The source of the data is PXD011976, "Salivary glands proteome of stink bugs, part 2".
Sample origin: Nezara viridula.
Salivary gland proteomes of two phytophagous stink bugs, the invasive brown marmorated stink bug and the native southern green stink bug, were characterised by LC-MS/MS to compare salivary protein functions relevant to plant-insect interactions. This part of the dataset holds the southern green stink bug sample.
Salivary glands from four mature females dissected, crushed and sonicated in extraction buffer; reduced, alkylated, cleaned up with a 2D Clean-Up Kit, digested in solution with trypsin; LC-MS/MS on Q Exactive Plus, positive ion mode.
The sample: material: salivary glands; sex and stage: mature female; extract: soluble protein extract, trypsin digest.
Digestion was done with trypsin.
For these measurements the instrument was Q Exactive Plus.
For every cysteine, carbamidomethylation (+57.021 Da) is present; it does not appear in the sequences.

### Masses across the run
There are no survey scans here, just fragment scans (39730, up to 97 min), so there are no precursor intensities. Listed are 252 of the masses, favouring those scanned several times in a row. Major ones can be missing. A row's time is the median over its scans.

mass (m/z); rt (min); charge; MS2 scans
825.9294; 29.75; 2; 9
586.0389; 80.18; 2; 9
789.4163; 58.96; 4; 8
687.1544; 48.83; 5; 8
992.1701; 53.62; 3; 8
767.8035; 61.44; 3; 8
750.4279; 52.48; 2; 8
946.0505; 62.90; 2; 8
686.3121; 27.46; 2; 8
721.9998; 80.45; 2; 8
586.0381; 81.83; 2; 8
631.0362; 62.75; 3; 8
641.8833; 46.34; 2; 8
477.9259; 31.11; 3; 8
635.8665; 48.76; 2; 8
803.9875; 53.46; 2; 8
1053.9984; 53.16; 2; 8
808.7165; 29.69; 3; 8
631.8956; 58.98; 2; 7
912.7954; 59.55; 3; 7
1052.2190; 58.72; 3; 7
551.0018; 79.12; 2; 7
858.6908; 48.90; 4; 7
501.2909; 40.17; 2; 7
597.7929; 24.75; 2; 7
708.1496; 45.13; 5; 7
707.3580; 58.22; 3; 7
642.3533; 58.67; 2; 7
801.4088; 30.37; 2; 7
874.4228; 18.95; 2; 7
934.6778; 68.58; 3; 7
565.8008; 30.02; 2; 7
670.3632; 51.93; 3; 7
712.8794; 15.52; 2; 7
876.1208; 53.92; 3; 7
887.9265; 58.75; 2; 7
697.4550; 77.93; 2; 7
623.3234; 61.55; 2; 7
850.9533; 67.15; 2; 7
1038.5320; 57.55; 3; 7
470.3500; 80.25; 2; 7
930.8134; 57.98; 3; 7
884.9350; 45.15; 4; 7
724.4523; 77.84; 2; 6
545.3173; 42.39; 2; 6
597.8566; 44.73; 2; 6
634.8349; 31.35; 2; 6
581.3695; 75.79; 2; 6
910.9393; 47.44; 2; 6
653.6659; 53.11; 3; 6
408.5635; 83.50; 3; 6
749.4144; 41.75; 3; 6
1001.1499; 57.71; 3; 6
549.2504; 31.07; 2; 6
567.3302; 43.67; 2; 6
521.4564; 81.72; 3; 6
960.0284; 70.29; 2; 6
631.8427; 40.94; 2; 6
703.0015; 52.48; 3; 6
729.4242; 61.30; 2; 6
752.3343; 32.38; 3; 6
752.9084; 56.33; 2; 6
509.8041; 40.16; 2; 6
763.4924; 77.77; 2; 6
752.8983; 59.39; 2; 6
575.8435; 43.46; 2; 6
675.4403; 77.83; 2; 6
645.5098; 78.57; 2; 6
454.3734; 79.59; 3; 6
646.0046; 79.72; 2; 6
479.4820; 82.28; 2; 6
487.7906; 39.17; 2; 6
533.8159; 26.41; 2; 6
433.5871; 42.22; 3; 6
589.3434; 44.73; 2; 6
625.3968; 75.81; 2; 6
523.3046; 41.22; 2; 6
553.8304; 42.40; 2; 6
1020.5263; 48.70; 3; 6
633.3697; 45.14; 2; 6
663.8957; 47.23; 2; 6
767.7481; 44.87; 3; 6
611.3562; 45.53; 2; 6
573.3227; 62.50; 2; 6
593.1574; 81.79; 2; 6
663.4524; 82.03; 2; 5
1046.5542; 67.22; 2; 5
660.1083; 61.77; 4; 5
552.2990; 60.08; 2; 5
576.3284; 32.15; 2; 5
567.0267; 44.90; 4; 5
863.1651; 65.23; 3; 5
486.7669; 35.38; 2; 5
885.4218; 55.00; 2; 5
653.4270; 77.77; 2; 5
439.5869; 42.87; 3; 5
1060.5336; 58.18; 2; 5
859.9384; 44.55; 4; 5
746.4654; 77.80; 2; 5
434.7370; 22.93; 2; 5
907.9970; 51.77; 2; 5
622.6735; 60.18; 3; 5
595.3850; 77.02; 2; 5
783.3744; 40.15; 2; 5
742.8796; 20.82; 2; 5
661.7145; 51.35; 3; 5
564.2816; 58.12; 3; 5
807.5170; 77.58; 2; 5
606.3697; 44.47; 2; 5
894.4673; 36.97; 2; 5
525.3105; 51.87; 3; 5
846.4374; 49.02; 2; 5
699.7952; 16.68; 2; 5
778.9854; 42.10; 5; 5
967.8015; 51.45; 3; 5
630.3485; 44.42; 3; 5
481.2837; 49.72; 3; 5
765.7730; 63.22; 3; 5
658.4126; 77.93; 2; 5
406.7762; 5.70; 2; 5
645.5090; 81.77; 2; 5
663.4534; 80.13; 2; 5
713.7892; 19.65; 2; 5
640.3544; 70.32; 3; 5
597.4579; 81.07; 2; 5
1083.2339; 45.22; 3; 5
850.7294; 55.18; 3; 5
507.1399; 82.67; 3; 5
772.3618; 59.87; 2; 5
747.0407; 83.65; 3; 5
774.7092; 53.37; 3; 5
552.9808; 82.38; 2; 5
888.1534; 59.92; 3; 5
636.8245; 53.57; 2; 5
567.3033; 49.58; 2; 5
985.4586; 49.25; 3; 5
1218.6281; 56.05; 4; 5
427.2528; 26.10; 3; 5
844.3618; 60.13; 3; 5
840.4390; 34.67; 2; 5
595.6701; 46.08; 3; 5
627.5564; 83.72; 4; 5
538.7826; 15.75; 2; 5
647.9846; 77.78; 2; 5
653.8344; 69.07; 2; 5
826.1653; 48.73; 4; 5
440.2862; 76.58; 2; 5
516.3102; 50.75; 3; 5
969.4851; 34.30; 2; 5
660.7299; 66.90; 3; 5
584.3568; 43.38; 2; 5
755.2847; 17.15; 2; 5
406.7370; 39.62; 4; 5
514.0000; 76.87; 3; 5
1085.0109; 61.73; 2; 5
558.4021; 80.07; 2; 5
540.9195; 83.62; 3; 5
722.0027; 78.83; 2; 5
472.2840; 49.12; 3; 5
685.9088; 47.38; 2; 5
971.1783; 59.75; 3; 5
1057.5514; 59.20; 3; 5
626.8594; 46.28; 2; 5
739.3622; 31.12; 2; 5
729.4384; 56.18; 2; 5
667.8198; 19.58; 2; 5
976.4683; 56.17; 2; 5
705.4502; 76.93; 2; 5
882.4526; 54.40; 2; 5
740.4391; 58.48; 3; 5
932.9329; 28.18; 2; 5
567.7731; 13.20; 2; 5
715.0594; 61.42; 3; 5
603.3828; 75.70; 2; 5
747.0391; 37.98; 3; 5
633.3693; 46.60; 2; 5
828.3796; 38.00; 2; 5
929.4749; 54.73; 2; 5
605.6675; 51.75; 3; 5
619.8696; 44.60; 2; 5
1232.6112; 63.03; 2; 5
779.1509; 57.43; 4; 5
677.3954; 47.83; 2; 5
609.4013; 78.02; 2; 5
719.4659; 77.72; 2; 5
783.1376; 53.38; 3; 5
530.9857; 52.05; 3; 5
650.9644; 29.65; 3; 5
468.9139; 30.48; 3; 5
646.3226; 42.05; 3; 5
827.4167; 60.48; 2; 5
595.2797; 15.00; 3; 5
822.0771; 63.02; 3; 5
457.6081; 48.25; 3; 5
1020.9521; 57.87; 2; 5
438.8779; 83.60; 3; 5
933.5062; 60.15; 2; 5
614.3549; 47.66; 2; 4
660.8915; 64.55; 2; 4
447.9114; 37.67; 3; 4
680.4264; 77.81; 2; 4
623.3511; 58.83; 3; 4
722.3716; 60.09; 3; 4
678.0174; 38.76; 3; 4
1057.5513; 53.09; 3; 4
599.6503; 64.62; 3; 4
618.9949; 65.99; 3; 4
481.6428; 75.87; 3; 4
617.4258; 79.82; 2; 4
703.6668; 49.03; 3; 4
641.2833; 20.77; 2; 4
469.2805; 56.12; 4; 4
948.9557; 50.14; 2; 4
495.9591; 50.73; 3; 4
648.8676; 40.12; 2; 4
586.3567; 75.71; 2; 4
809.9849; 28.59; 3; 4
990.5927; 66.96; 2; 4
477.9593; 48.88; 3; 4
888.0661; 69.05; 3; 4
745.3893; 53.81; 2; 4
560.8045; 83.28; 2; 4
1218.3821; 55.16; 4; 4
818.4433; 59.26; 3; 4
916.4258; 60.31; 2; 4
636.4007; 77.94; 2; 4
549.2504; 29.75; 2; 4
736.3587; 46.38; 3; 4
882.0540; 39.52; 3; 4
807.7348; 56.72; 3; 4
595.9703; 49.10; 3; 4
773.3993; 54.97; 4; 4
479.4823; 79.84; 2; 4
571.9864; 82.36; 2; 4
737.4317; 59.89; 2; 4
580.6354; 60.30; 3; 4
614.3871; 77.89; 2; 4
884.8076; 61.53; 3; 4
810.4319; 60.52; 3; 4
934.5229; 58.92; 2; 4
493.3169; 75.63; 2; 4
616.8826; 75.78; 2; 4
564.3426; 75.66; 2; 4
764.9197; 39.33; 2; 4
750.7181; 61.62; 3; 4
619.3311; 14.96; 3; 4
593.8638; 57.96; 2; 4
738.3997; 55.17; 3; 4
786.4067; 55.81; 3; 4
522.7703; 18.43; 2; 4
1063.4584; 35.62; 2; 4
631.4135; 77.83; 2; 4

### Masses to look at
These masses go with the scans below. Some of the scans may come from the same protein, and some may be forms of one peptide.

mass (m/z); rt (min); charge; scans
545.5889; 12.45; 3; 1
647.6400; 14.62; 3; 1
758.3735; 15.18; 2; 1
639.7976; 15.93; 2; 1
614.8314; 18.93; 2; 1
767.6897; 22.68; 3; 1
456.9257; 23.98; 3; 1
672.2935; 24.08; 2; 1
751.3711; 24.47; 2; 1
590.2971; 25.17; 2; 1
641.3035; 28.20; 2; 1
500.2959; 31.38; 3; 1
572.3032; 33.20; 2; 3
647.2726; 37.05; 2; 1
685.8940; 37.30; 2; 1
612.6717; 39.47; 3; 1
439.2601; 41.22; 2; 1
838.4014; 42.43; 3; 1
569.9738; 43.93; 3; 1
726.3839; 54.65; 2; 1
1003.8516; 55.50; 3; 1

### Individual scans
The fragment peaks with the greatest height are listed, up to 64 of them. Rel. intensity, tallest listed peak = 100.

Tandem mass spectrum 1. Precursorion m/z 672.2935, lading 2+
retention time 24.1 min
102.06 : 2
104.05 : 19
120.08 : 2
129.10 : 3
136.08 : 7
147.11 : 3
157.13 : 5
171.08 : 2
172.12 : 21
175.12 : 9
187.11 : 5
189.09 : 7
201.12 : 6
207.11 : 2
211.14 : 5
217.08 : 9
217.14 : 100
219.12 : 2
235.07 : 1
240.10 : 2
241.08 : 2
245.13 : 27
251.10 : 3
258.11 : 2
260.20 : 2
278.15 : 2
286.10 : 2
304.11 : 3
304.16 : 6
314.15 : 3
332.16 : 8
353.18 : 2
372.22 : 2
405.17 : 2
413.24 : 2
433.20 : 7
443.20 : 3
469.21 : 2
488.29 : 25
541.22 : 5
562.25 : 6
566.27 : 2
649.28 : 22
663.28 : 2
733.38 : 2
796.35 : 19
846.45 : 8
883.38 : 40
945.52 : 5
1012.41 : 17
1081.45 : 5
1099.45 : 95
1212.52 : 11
Peak labels: 102.06 (imm E), 104.05 (imm M), 120.08 (imm F), 175.12 (y1), 189.09 (internal SE-CO), 201.12 (internal LS), 217.08 (internal SE), 217.14 (a2), 245.13 (b2), 286.10 (internal SES-H2O), 304.11 (internal SES), 304.16 (y2), 314.15 (b3-H2O), 332.16 (b3), 433.20 (y3), 443.20 (b4-H2O), 541.22 (y9-H2O++), 562.25 (y4), 649.28 (y5), 663.28 (parent-H2O++), 796.35 (y6), 883.38 (y7), 1012.41 (y8), 1081.45 (y9-H2O), 1099.45 (y9)
Proposed sequence: MLSESFSEEER (prob. 0.99)
Protein: Transport and Golgi organization protein 1 (NEZAVI_LOCUS14855, A0A9P0HSU4)

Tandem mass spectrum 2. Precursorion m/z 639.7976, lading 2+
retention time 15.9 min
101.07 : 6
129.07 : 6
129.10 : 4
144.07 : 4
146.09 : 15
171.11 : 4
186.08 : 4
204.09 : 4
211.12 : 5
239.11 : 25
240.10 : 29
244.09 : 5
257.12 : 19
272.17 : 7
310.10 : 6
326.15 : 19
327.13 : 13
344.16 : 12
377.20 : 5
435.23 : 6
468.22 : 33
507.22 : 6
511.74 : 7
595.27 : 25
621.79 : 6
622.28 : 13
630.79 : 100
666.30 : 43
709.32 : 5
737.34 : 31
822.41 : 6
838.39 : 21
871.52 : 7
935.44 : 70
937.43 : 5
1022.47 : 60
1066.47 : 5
Peak labels: 101.07 (a1), 239.11 (b2-H2O), 240.10 (b2-NH3), 257.12 (b2), 272.17 (y2), 326.15 (b3-H2O), 327.13 (b3-NH3), 344.16 (b3), 435.23 (y3), 468.22 (y8++), 511.74 (y9++), 595.27 (y4), 630.79 (parent-H2O++), 666.30 (y5), 737.34 (y6), 838.39 (y7), 935.44 (y8), 1022.47 (y9)
Proposed sequence: QQSPTAACYPR (prob. 0.99)
Protein: Vitellogenin (NEZAVI_LOCUS272, A0A9P0H0L1)

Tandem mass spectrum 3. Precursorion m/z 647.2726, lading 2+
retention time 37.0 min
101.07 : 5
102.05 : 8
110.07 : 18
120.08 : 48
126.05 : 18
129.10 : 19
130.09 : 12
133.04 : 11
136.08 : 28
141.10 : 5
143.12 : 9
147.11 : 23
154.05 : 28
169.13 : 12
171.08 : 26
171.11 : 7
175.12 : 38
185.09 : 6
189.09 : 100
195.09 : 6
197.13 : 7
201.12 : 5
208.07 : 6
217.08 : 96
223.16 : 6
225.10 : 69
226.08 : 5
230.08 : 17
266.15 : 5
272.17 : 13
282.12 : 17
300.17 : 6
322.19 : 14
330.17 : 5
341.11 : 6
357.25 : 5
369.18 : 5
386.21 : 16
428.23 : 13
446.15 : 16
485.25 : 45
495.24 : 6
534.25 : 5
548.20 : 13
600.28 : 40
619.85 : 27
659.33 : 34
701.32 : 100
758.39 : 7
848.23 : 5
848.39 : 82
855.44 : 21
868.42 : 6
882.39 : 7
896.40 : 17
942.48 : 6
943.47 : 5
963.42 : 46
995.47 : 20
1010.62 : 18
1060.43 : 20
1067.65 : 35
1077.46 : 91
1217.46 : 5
Peak labels: 102.05 (imm E), 120.08 (imm F), 136.08 (imm Y), 175.12 (y1), 189.09 (a2), 217.08 (b2), 230.08 (internal ND), 322.19 (y2), 446.15 (b4), 485.25 (y3), 600.28 (y4), 701.32 (y5), 848.39 (y6), 963.42 (y7), 1060.43 (y8-NH3), 1077.46 (y8)
Proposed sequence: SENDFTDYFR (prob. 0.99)
Protein: Vitellogenin (NEZAVI_LOCUS272, A0A9P0H0L1)
Likely co-fragmented peptide: KINFDNYVSPVCLPNR, charge 3, m/z 646.00; its peaks: 386.21 (y3), 659.33 (y5), 758.39 (y6), 855.44 (y7), 942.48 (y8)

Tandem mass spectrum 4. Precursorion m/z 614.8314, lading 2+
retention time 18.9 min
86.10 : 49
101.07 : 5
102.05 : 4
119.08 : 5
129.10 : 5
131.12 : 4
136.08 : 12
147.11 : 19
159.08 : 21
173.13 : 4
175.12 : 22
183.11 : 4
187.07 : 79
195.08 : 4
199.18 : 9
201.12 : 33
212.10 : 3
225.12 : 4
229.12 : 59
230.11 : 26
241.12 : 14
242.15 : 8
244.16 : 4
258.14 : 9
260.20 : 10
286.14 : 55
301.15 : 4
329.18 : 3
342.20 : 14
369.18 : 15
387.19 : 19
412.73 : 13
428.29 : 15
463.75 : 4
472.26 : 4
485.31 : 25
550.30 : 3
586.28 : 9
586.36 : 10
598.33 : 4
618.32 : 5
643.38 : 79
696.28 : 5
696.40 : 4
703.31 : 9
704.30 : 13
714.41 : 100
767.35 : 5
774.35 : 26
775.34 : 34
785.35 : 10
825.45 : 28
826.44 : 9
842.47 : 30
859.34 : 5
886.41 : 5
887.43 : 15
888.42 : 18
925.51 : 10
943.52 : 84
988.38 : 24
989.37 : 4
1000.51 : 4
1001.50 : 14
Peak labels: 86.10 (imm L/I), 101.07 (imm Q), 129.10 (y1-H2O), 147.11 (y1), 159.08 (a2), 173.13 (internal VT-CO), 183.11 (internal VT-H2O), 187.07 (b2), 201.12 (internal VT), 212.10 (internal TQ-H2O), 230.11 (internal TQ), 258.14 (a3), 260.20 (y2), 286.14 (b3), 301.15 (internal TQA), 329.18 (internal VTQ), 369.18 (b4-H2O), 387.19 (b4), 412.73 (y9-H2O++), 428.29 (y4), 463.75 (y10-NH3++), 472.26 (y10++), 485.31 (y5), 586.28 (b6), 586.36 (y6), 643.38 (y7), 696.40 (y8-H2O), 714.41 (y8), 825.45 (y9-NH3), 842.47 (y9), 925.51 (y10-H2O), 943.52 (y10)
Proposed sequence: DAVTQAGTGPALK (prob. 0.99)
Protein: Vitellogenin (NEZAVI_LOCUS272, A0A9P0H0L1)

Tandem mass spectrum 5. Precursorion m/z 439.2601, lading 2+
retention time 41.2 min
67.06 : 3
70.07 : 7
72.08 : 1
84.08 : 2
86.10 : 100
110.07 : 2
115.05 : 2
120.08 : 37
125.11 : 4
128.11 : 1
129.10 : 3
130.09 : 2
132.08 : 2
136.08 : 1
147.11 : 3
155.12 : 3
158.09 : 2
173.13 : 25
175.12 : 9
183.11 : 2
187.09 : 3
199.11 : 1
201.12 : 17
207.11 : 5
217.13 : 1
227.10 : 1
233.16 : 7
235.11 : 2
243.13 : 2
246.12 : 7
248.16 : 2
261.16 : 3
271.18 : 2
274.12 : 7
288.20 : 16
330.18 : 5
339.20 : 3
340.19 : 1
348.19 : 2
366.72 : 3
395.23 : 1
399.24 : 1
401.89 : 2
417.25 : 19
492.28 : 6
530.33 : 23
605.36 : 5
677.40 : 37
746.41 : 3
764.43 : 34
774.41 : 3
Peak labels: 86.10 (imm L/I), 120.08 (imm F), 158.09 (y1-NH3), 173.13 (a2), 175.12 (y1), 183.11 (b2-H2O), 201.12 (b2), 207.11 (internal SF-CO), 235.11 (internal SF), 243.13 (internal EI), 271.18 (y2-NH3), 288.20 (y2), 330.18 (b3-H2O), 339.20 (y5++), 348.19 (b3), 530.33 (y4), 677.40 (y5), 746.41 (y6-H2O), 764.43 (y6)
Proposed sequence: ISFEILR (prob. 0.70); or ISFIELR (prob. 0.25)
Two adjacent residues could be the other way round.
Protein: E3 ubiquitin-protein ligase CHIP (NEZAVI_LOCUS2527, A0A9P0H3D4), if the peptide is right

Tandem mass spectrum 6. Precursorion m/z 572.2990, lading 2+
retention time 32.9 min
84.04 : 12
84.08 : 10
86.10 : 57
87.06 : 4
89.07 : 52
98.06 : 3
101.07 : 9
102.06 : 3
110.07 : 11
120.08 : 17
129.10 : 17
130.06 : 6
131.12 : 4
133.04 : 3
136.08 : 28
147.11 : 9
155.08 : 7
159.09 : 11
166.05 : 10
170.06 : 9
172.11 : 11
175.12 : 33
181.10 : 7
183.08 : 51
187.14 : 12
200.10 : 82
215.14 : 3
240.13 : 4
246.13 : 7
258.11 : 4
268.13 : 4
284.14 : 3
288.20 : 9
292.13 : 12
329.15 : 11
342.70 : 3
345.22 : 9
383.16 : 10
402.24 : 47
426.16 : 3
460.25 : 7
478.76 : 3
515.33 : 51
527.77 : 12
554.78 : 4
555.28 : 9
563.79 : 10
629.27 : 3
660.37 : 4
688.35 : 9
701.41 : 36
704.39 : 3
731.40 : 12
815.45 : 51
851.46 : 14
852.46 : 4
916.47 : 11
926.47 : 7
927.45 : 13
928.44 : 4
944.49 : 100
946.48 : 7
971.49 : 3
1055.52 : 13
Peak labels: 84.04 (imm E-H2O), 86.10 (imm L/I), 87.06 (imm N), 101.07 (imm Q), 102.06 (imm E), 159.09 (imm W), 172.11 (a2), 175.12 (y1), 183.08 (b2-NH3), 200.10 (b2), 258.11 (internal QE), 288.20 (y2), 329.15 (b3), 342.70 (y5-NH3++), 402.24 (y3), 426.16 (b4-NH3), 515.33 (y4), 527.77 (y8-H2O++), 563.79 (parent-NH3++), 629.27 (b5), 701.41 (y5), 815.45 (y6), 926.47 (y7-H2O), 944.49 (y7), 1055.52 (y8-NH3)
Proposed sequence: AQENWINLR (prob. 0.99)
Protein: Transport and Golgi organization protein 1 (NEZAVI_LOCUS14855, A0A9P0HSU4)

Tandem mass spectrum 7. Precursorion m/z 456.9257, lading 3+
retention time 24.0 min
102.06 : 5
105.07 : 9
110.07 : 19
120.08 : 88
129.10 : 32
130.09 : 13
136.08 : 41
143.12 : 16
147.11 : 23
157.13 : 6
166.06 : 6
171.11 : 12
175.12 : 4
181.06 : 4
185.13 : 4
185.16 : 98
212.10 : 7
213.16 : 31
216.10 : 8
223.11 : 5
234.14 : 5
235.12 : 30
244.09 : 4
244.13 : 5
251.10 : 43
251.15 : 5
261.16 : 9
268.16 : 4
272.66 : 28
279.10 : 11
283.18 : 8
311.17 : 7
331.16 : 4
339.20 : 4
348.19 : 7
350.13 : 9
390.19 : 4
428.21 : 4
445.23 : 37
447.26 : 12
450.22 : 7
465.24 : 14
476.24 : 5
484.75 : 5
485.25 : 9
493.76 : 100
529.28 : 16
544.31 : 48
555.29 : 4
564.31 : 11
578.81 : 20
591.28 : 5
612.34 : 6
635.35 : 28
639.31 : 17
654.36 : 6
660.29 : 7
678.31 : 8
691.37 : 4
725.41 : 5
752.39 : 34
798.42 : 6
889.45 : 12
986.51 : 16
Peak labels: 110.07 (imm H), 129.10 (y1-H2O), 130.09 (y1-NH3), 136.08 (imm Y), 143.12 (internal VA-CO), 147.11 (y1), 171.11 (internal VA), 185.16 (a2), 213.16 (b2), 216.10 (internal SQ), 235.12 (internal PH), 251.15 (internal HL), 268.16 (internal VAP), 445.23 (y7++), 476.24 (y4), 484.75 (y8-H2O++), 485.25 (y8-NH3++), 493.76 (y8++), 529.28 (y9++), 578.81 (y10++), 635.35 (y11++), 639.31 (y5), 752.39 (y6), 889.45 (y7), 986.51 (y8)
Proposed sequence: VIVAPHLYNSQK (prob. 0.99)
Protein: Vitellogenin (NEZAVI_LOCUS272, A0A9P0H0L1)

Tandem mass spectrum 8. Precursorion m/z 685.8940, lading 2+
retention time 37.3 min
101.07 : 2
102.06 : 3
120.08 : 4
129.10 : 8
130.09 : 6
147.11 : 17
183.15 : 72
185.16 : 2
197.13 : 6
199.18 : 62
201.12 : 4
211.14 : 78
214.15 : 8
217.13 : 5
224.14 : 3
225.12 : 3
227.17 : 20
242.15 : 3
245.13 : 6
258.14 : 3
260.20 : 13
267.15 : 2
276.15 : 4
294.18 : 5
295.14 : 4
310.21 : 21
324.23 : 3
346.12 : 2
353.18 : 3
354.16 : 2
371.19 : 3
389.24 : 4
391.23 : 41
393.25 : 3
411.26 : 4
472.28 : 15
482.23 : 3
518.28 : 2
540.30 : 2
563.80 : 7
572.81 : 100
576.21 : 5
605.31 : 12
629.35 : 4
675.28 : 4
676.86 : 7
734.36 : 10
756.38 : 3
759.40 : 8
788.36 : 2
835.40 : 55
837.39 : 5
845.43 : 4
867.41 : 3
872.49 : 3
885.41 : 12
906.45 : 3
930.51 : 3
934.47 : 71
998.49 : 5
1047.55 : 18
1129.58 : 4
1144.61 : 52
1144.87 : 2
Peak labels: 102.06 (imm E), 129.10 (y1-H2O), 130.09 (y1-NH3), 147.11 (y1), 183.15 (internal IP-CO), 199.18 (a2), 201.12 (internal VT), 211.14 (internal IP), 227.17 (b2), 260.20 (y2), 310.21 (internal PLV), 324.23 (b3), 346.12 (internal ESE), 389.24 (y3), 411.26 (internal PLVT), 518.28 (y4), 540.30 (internal PLVTE), 563.80 (y10-H2O++), 572.81 (y10++), 605.31 (y5), 629.35 (y11++), 734.36 (y6), 835.40 (y7), 934.47 (y8), 1047.55 (y9), 1144.61 (y10)
Proposed sequence: IIPLVTESEEIK (prob. 0.99)
Protein: Proteasome subunit beta (NEZAVI_LOCUS250, A0A9P0E785)

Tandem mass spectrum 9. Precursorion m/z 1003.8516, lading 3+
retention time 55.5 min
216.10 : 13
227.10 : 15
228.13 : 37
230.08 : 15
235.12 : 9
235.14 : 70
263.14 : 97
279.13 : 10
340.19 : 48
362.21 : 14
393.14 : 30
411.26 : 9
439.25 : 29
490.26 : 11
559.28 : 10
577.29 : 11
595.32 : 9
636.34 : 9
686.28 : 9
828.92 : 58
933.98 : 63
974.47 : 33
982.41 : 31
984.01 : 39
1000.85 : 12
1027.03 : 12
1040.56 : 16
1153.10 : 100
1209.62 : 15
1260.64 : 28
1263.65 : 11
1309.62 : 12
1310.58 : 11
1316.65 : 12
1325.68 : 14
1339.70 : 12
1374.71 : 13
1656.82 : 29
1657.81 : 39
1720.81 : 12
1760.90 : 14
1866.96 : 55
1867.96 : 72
Peak labels: 216.10 (internal QS), 227.10 (internal PE), 228.13 (internal VQ), 235.14 (a2), 263.14 (b2), 340.19 (internal PEL), 362.21 (b3), 439.25 (internal PELV), 490.26 (b4), 559.28 (b5-H2O), 577.29 (b5), 828.92 (y14++), 933.98 (y16++), 1153.10 (y20++), 1260.64 (y22++), 1309.62 (y11), 1656.82 (y14), 1866.96 (y16), 1867.96 (y16 M+1)
Proposed sequence: YVVQSQPELVPLPHLSDDEEFIDIVK (prob. 0.90)
Protein: Vitellogenin (NEZAVI_LOCUS272, A0A9P0H0L1)

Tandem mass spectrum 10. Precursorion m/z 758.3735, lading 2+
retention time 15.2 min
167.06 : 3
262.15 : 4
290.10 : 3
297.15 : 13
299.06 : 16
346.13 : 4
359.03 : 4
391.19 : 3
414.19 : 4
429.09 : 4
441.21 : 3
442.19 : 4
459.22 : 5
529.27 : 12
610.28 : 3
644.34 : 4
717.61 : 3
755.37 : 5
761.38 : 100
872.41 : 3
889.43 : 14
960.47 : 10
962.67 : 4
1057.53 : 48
Peak labels: 262.15 (y2), 297.15 (internal PAQ), 346.13 (internal SGSN), 391.19 (y3), 441.21 (b5-H2O), 442.19 (b5-NH3), 459.22 (b5), 529.27 (y10++), 610.28 (b7-NH3), 755.37 (b8), 761.38 (y7), 872.41 (y8-NH3), 889.43 (y8), 960.47 (y9), 1057.53 (y10)
Proposed sequence: LSGSNPAQPSSVESR (prob. 0.90)
Protein: Vitellogenin (NEZAVI_LOCUS272, A0A9P0H0L1)

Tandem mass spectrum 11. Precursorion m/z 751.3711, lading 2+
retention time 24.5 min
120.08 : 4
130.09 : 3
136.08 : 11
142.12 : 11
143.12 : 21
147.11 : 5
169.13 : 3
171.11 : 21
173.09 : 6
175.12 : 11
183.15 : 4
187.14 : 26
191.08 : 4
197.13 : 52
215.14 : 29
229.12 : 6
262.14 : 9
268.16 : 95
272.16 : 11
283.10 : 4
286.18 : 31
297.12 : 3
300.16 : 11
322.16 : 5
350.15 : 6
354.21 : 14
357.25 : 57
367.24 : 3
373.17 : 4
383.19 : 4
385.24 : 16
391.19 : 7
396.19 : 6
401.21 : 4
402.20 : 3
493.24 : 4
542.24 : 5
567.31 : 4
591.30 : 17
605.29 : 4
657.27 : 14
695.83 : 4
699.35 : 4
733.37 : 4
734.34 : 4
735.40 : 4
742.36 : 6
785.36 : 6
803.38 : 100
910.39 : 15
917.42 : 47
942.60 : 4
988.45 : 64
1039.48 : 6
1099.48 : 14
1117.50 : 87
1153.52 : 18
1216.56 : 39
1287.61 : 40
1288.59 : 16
Peak labels: 130.09 (y1-NH3), 143.12 (internal AV-CO), 147.11 (y1), 171.11 (internal AV), 173.09 (internal TA), 187.14 (a2), 197.13 (b2-H2O), 215.14 (b2), 229.12 (internal VE), 262.14 (y2), 268.16 (b3-H2O), 272.16 (internal TAV), 286.18 (b3), 300.16 (internal AVE), 357.25 (a4), 367.24 (b4-H2O), 373.17 (y3-H2O), 385.24 (b4), 542.24 (internal PDSLE), 567.31 (b6-H2O), 591.30 (y5), 657.27 (internal PDSLED), 785.36 (y7-H2O), 803.38 (y7), 917.42 (y8), 988.45 (y9), 1099.48 (y10-H2O), 1117.50 (y10), 1216.56 (y11), 1287.61 (y12)
Proposed sequence: LTAVEANPDSLEDK (prob. 0.99)
Protein: Transport and Golgi organization protein 1 (NEZAVI_LOCUS14855, A0A9P0HSU4)

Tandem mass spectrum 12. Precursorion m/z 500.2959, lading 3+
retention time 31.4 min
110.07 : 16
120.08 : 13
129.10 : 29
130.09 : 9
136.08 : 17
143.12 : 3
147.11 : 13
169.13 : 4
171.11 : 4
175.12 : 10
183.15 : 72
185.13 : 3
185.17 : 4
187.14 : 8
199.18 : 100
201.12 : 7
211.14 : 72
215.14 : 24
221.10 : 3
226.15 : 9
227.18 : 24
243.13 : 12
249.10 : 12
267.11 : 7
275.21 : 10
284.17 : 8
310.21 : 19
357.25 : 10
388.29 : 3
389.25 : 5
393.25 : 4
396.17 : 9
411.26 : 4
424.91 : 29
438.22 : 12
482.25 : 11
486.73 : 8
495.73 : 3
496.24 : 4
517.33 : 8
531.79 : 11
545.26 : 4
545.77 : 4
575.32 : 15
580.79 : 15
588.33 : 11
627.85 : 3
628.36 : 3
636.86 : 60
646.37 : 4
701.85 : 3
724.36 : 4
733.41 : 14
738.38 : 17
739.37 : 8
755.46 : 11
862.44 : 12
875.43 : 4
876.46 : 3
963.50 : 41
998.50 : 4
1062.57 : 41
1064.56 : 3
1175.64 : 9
Compared with scan 8, this peptide measures about 128.09 Da heavier. Shared peaks include that scan's b2 and y1. Moved by the same mass: that scan's y2 to 388.29 (y3 here), y3 to 517.33 (y4 here), y4 to 646.37 (y5 here), y5 to 733.41 (y6 here), y6 to 862.44 (y7 here).
Peak labels: 129.10 (y1-H2O), 130.09 (y1-NH3), 147.11 (y1), 183.15 (internal IP-CO), 199.18 (a2), 201.12 (internal VT), 211.14 (internal IP), 215.14 (internal EI-CO), 227.18 (b2), 243.13 (internal EI), 275.21 (y2), 310.21 (internal PLV), 388.29 (y3), 411.26 (internal PLVT), 424.91 (y11+++), 482.25 (y8++), 517.33 (y4), 531.79 (y9++), 588.33 (y10++), 627.85 (y11-H2O++), 628.36 (y5-H2O), 636.86 (y11++), 646.37 (y5), 733.41 (y6), 862.44 (y7), 963.50 (y8), 1062.57 (y9), 1175.64 (y10)
Proposed sequence: IIPLVTESEEIKK (prob. 0.99)
Protein: Proteasome subunit beta (NEZAVI_LOCUS250, A0A9P0E785)

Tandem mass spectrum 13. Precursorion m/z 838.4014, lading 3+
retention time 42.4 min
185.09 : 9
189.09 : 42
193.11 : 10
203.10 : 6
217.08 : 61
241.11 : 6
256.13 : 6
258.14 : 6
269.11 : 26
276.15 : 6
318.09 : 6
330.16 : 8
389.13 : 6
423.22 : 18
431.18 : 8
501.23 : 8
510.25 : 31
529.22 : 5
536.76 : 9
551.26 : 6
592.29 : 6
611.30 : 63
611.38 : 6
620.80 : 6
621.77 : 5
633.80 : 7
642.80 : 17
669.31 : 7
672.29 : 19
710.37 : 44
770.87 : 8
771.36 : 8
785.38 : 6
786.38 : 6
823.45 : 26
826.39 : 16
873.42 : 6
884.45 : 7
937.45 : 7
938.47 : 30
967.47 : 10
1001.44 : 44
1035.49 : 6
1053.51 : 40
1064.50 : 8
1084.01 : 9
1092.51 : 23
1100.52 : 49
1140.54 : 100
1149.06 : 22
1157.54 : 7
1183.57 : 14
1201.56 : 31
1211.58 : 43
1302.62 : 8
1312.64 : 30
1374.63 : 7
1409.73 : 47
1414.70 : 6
Peak labels: 185.09 (internal TT-H2O), 189.09 (a2), 203.10 (internal TT), 217.08 (b2), 258.14 (y2-H2O), 276.15 (y2), 318.09 (internal SDD), 330.16 (b3), 389.13 (internal ASDD), 423.22 (y3), 431.18 (internal SDDL), 501.23 (b9++), 510.25 (y4), 592.29 (b11-H2O++), 611.30 (y5), 642.80 (b12-H2O++), 710.37 (y6), 823.45 (y7), 938.47 (y8), 1001.44 (b9), 1035.49 (y9-H2O), 1053.51 (y9), 1084.01 (y20-NH3++), 1092.51 (y20++), 1100.52 (b10), 1140.54 (y10), 1149.06 (y21++), 1183.57 (b11-H2O), 1201.56 (b11), 1211.58 (y11), 1302.62 (b12), 1312.64 (y12)
Proposed sequence: SEIGVDREDVTTASDDLVTSFEK (prob. 0.99)
Protein: Transport and Golgi organization protein 1 (NEZAVI_LOCUS14855, A0A9P0HSU4)

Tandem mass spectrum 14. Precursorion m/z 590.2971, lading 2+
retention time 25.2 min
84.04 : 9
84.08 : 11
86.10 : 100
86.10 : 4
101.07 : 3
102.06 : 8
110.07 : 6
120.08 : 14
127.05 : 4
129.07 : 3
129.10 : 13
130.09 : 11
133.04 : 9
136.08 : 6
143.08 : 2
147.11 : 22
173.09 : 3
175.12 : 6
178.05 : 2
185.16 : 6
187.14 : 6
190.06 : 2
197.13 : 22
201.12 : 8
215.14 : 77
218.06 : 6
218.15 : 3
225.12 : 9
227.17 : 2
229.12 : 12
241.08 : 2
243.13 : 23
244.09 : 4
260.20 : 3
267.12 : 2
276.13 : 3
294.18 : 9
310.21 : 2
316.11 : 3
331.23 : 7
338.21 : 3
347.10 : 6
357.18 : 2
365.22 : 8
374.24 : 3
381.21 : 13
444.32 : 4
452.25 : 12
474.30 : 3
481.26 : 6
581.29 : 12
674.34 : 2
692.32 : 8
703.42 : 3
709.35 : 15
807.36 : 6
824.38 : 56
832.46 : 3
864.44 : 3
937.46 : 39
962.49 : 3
Peak labels: 84.04 (imm E-H2O), 84.08 (imm K-NH3), 86.10 (imm L/I), 101.07 (imm Q), 102.06 (a1), 120.08 (imm F), 129.10 (y1-H2O), 130.09 (y1-NH3), 147.11 (y1), 201.12 (internal ID-CO), 215.14 (a2), 225.12 (b2-H2O), 227.17 (internal II), 229.12 (internal ID), 243.13 (b2), 244.09 (internal DQ), 294.18 (y2), 338.21 (b3-H2O), 357.18 (internal IDQ), 381.21 (y3), 452.25 (y4), 581.29 (y5), 692.32 (y6-NH3), 709.35 (y6), 824.38 (y7), 937.46 (y8)
Proposed sequence: EIIDQEASFK (prob. 0.99)
Protein: Transport and Golgi organization protein 1 (NEZAVI_LOCUS14855, A0A9P0HSU4)

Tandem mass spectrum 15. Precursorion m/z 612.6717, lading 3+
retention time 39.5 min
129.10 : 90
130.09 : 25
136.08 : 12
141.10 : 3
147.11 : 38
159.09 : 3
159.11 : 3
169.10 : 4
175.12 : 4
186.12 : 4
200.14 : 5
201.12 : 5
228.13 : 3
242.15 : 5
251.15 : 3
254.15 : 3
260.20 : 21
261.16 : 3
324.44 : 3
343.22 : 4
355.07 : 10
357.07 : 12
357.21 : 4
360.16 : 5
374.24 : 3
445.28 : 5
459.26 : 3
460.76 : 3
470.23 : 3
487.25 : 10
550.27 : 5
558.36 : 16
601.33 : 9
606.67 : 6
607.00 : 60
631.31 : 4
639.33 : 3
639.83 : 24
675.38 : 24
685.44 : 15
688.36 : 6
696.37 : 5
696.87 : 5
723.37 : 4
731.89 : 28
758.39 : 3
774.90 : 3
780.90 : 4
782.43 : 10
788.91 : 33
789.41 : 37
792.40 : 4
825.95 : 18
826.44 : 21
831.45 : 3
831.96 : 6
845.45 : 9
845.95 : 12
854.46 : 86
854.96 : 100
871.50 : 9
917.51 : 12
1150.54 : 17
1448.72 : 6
Peak labels: 129.10 (y1-H2O), 130.09 (y1-NH3), 136.08 (imm Y), 147.11 (y1), 169.10 (b2-NH3), 186.12 (b2), 200.14 (internal NL-CO), 228.13 (internal NL), 260.20 (y2), 357.21 (y3-NH3), 360.16 (internal PFD), 374.24 (y3), 445.28 (y4), 459.26 (y8++), 470.23 (b5-NH3), 487.25 (b5), 558.36 (y5), 606.67 (parent-H2O+++), 607.00 (parent-NH3+++), 631.31 (b11-NH3++), 639.83 (b11++), 675.38 (y11++), 696.37 (b12++), 696.87 (b12++ M+1), 723.37 (b13-NH3++), 731.89 (b13++), 782.43 (y13++), 788.91 (b14++), 789.41 (b14++ M+1), 825.95 (y14++), 845.45 (b15++), 845.95 (y15-NH3++), 854.46 (y15++), 854.96 (y15++ M+1), 917.51 (y8)
Proposed sequence: KGSVDYIRPFDIANLK (prob. 0.99)
Protein: Proteasome subunit beta (NEZAVI_LOCUS250, A0A9P0E785)

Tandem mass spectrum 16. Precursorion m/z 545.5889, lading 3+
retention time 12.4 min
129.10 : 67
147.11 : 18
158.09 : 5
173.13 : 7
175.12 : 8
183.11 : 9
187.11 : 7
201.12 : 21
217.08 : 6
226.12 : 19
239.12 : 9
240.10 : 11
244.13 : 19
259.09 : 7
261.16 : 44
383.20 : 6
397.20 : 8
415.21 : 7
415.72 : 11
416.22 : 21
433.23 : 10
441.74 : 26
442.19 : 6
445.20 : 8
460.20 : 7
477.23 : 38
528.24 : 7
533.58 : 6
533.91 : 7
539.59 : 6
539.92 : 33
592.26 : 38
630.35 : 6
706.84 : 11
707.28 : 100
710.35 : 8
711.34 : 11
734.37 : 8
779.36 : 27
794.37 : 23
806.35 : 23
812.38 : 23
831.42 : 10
Peak labels: 129.10 (y1-H2O), 147.11 (y1), 173.13 (internal TV-CO), 183.11 (internal TV-H2O), 201.12 (internal TV), 217.08 (internal DT), 240.10 (b2-NH3), 244.13 (y2-NH3), 261.16 (y2), 445.20 (y8-H2O++), 460.20 (y4-NH3), 477.23 (y4), 539.59 (parent-H2O+++), 592.26 (y5), 707.28 (y6), 710.35 (b6-H2O), 711.34 (b6-NH3), 806.35 (y7), 812.38 (b7-NH3)
Proposed sequence: QQIKDDTVDDSENK (prob. 0.90)
Protein: Transport and Golgi organization protein 1 (NEZAVI_LOCUS14855, A0A9P0HSU4)

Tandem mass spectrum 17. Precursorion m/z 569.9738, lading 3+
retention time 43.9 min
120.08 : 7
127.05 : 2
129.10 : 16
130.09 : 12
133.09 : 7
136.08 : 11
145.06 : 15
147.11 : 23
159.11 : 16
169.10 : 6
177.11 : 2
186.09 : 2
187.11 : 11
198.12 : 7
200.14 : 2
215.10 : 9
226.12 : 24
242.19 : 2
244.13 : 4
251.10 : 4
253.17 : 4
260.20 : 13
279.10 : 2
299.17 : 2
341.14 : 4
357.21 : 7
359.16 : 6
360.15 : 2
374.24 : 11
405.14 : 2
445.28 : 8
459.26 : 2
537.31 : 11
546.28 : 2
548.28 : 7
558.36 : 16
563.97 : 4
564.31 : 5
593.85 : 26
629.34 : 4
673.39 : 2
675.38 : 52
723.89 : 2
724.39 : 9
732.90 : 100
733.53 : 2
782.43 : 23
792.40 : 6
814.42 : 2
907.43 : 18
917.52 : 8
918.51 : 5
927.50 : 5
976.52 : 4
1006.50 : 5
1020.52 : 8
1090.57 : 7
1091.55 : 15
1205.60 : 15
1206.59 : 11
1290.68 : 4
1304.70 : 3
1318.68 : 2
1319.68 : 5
Against scan 15, this peptide measures about 128.09 Da lighter. Recurring here: that scan's y1, y2, y3, y4, y5, y8++, y11++ and y13++. Shifted by that mass: scan 15's b5 to 359.16 (b4 here).
Peak labels: 120.08 (imm F), 127.05 (b2-H2O), 129.10 (y1-H2O), 130.09 (y1-NH3), 136.08 (imm Y), 145.06 (b2), 147.11 (y1), 159.11 (internal SV-CO), 169.10 (internal SV-H2O), 186.09 (internal AN), 187.11 (internal SV), 215.10 (internal VD), 226.12 (b3-H2O), 242.19 (y2-H2O), 244.13 (b3), 251.10 (internal DY-CO), 260.20 (y2), 279.10 (internal DY), 299.17 (internal IAN), 341.14 (b4-H2O), 357.21 (y3-NH3), 359.16 (b4), 360.15 (internal PFD), 374.24 (y3), 445.28 (y4), 459.26 (y8++), 537.31 (y9++), 548.28 (internal DYIR), 558.36 (y5), 563.97 (parent-H2O+++), 564.31 (parent-H2O+++ M+1), 593.85 (y10++), 673.39 (y6), 675.38 (y11++), 723.89 (y12-H2O++), 724.39 (y12-NH3++), 732.90 (y12++), 782.43 (y13++)
Proposed sequence: GSVDYIRPFDIANLK (prob. 0.99)
Protein: Proteasome subunit beta (NEZAVI_LOCUS250, A0A9P0E785)

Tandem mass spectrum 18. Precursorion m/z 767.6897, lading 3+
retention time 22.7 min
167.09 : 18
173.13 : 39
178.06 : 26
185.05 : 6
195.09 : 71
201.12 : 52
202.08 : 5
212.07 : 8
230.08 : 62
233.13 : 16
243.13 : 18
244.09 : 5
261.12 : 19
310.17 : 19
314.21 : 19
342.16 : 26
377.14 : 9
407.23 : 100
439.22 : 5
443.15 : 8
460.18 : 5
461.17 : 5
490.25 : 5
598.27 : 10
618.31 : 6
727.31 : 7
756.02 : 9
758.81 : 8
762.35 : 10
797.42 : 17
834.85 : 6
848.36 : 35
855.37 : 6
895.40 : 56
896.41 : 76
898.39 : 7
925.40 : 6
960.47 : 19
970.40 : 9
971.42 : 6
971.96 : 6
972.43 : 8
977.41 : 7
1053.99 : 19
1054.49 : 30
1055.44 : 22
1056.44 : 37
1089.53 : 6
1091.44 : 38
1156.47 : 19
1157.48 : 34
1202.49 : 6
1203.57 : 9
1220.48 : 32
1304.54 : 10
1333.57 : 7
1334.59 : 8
Peak labels: 167.09 (a2), 195.09 (b2), 310.17 (y2), 342.16 (b3), 407.23 (y3), 598.27 (b5), 727.31 (b6), 797.42 (y6), 855.37 (b7), 898.39 (b14++), 970.40 (b8), 1053.99 (y16++), 1054.49 (y16++ M+1), 1089.53 (y8), 1203.57 (y9)
Proposed sequence: GHFQQEQDKNEYYQVPYK (prob. 0.99)
Protein: Vitellogenin (NEZAVI_LOCUS272, A0A9P0H0L1)

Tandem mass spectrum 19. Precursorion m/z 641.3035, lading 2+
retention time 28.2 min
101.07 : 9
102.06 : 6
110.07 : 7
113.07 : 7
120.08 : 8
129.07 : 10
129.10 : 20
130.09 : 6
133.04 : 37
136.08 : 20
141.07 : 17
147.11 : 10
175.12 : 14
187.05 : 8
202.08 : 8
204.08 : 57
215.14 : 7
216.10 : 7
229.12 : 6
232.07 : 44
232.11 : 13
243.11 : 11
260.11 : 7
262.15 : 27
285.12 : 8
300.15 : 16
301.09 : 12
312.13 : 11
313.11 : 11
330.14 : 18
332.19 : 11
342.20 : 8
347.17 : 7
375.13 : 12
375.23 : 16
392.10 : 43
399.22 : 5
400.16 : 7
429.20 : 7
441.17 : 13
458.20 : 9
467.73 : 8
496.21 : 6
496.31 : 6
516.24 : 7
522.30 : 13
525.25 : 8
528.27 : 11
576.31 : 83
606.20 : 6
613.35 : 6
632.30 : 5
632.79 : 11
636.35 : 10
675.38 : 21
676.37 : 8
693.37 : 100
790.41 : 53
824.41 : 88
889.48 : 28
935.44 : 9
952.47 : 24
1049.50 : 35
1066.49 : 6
Peak labels: 101.07 (a2), 120.08 (imm F), 129.07 (b2), 175.12 (y1), 202.08 (internal SN), 216.10 (b3), 232.11 (internal QM-CO), 243.11 (internal NQ), 260.11 (internal QM), 262.15 (y2), 312.13 (b4-H2O), 313.11 (b4-NH3), 330.14 (b4), 375.23 (y3), 441.17 (b5-NH3), 458.20 (b5), 467.73 (y8-H2O++), 522.30 (y4), 525.25 (y9-NH3++), 632.30 (parent-H2O++), 632.79 (parent-NH3++), 636.35 (y5), 693.37 (y6), 824.41 (y7), 935.44 (y8-NH3), 952.47 (y8), 1066.49 (y9)
Proposed sequence: AGSNQMGNFLSR (prob. 0.99)
Protein: Vitellogenin (NEZAVI_LOCUS272, A0A9P0H0L1)

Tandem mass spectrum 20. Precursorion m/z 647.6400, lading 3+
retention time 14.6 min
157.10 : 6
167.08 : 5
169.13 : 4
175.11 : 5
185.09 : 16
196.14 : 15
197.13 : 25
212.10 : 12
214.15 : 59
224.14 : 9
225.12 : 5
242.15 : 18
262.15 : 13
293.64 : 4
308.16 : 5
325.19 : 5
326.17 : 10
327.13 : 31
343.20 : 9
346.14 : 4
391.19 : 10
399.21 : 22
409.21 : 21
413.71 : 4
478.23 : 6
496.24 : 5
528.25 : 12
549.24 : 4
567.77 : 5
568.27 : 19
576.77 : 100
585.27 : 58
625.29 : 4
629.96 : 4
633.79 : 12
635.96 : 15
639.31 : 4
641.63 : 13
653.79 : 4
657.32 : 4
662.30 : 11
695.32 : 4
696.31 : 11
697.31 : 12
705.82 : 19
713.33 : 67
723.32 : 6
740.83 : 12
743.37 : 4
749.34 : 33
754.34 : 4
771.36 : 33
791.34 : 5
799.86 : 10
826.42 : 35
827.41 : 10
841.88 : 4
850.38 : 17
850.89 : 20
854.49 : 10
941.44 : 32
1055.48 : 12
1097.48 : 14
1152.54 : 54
Peak labels: 212.10 (internal NP), 214.15 (a2), 224.14 (b2-H2O), 225.12 (b2-NH3), 242.15 (b2), 262.15 (y2), 325.19 (b3-H2O), 326.17 (b3-NH3), 327.13 (internal PND), 343.20 (b3), 346.14 (internal SSGN), 399.21 (y3), 413.71 (y7++), 528.25 (y4), 567.77 (y10-H2O++), 568.27 (y10-NH3++), 576.77 (y10++), 585.27 (y5), 625.29 (internal PNDIQG), 633.79 (y11++), 641.63 (parent-H2O+++), 653.79 (y12-NH3++), 657.32 (b7-H2O), 662.30 (y12++), 695.32 (y6-H2O), 696.31 (y6-NH3), 697.31 (y13-NH3++), 705.82 (y13++), 713.33 (y6), 740.83 (y14-NH3++), 749.34 (y14++), 771.36 (b8-H2O), 791.34 (y15-NH3++), 799.86 (y15++), 826.42 (y7), 841.88 (y16-NH3++), 850.38 (y16++), 850.89 (y16++ M+1), 941.44 (y8), 1055.48 (y9), 1097.48 (b11-H2O), 1152.54 (y10)
Proposed sequence: QLTTSSGNPNDIQGEHSR (prob. 0.99)
Protein: Vitellogenin (NEZAVI_LOCUS272, A0A9P0H0L1)

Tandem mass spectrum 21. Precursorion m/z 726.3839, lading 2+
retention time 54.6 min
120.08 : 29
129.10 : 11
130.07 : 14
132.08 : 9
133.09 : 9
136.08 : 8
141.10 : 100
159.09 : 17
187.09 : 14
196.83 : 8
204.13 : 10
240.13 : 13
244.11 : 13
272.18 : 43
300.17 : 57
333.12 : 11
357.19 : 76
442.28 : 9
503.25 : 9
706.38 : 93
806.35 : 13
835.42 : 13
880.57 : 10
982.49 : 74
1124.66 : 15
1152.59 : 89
Peak labels: 120.08 (imm F), 129.10 (y1-H2O), 136.08 (imm Y), 159.09 (imm W), 204.13 (y2), 244.11 (internal WG), 272.18 (a2), 300.17 (b2), 357.19 (b3), 503.25 (internal EPYL), 706.38 (y6), 835.42 (y7), 982.49 (y8), 1152.59 (y10)
Proposed sequence: IWGIFEPYLEGK (prob. 0.99)
Protein: Vitellogenin (NEZAVI_LOCUS272, A0A9P0H0L1)

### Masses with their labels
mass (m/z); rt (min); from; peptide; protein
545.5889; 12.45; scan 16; QQIKDDTVDDSENK; Transport and Golgi organization protein 1 (A0A9P0HSU4)
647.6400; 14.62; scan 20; QLTTSSGNPNDIQGEHSR; Vitellogenin (A0A9P0H0L1)
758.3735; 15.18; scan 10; LSGSNPAQPSSVESR; Vitellogenin (A0A9P0H0L1)
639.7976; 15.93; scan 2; QQSPTAACYPR; Vitellogenin (A0A9P0H0L1)
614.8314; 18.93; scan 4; DAVTQAGTGPALK; Vitellogenin (A0A9P0H0L1)
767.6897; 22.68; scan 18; GHFQQEQDKNEYYQVPYK; Vitellogenin (A0A9P0H0L1)
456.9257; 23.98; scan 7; VIVAPHLYNSQK; Vitellogenin (A0A9P0H0L1)
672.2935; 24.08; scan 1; MLSESFSEEER; Transport and Golgi organization protein 1 (A0A9P0HSU4)
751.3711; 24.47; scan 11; LTAVEANPDSLEDK; Transport and Golgi organization protein 1 (A0A9P0HSU4)
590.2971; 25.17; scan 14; EIIDQEASFK; Transport and Golgi organization protein 1 (A0A9P0HSU4)
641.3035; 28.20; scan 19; AGSNQMGNFLSR; Vitellogenin (A0A9P0H0L1)
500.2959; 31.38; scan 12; IIPLVTESEEIKK; Proteasome subunit beta (A0A9P0E785)
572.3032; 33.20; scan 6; AQENWINLR; Transport and Golgi organization protein 1 (A0A9P0HSU4)
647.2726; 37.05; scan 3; SENDFTDYFR; Vitellogenin (A0A9P0H0L1)
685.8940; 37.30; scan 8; IIPLVTESEEIK; Proteasome subunit beta (A0A9P0E785)
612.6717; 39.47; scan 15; KGSVDYIRPFDIANLK; Proteasome subunit beta (A0A9P0E785)
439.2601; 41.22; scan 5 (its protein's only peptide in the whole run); ISFEILR (uncertain); E3 ubiquitin-protein ligase CHIP (A0A9P0H3D4), if the peptide is right (rests on one peptide)
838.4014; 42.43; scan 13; SEIGVDREDVTTASDDLVTSFEK; Transport and Golgi organization protein 1 (A0A9P0HSU4)
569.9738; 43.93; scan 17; GSVDYIRPFDIANLK; Proteasome subunit beta (A0A9P0E785)
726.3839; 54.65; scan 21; IWGIFEPYLEGK; Vitellogenin (A0A9P0H0L1)
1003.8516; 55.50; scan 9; YVVQSQPELVPLPHLSDDEEFIDIVK; Vitellogenin (A0A9P0H0L1)

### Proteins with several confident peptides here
- Scans 1, 6, 11, 13, 14 and 16: 6 peptides of Transport and Golgi organization protein 1 (NEZAVI_LOCUS14855, A0A9P0HSU4). These scans cover residues 205-227, 247-260, 398-408, 669-678, 688-696 and 716-729 of its 839 residues.
- Scans 2, 3, 4, 7, 9, 10, 18, 19, 20 and 21: 10 peptides of Vitellogenin (NEZAVI_LOCUS272, A0A9P0H0L1). These scans cover residues 188-213, 238-249, 275-286, 539-551, 678-689, 1004-1021, 1151-1160, 1235-1249, 1727-1737 and 1755-1772 of its 1861 residues.
- Scans 8, 12, 15 and 17: 4 peptides of Proteasome subunit beta (NEZAVI_LOCUS250, A0A9P0E785). These scans cover residues 219-234 and 255-267 of its 277 residues.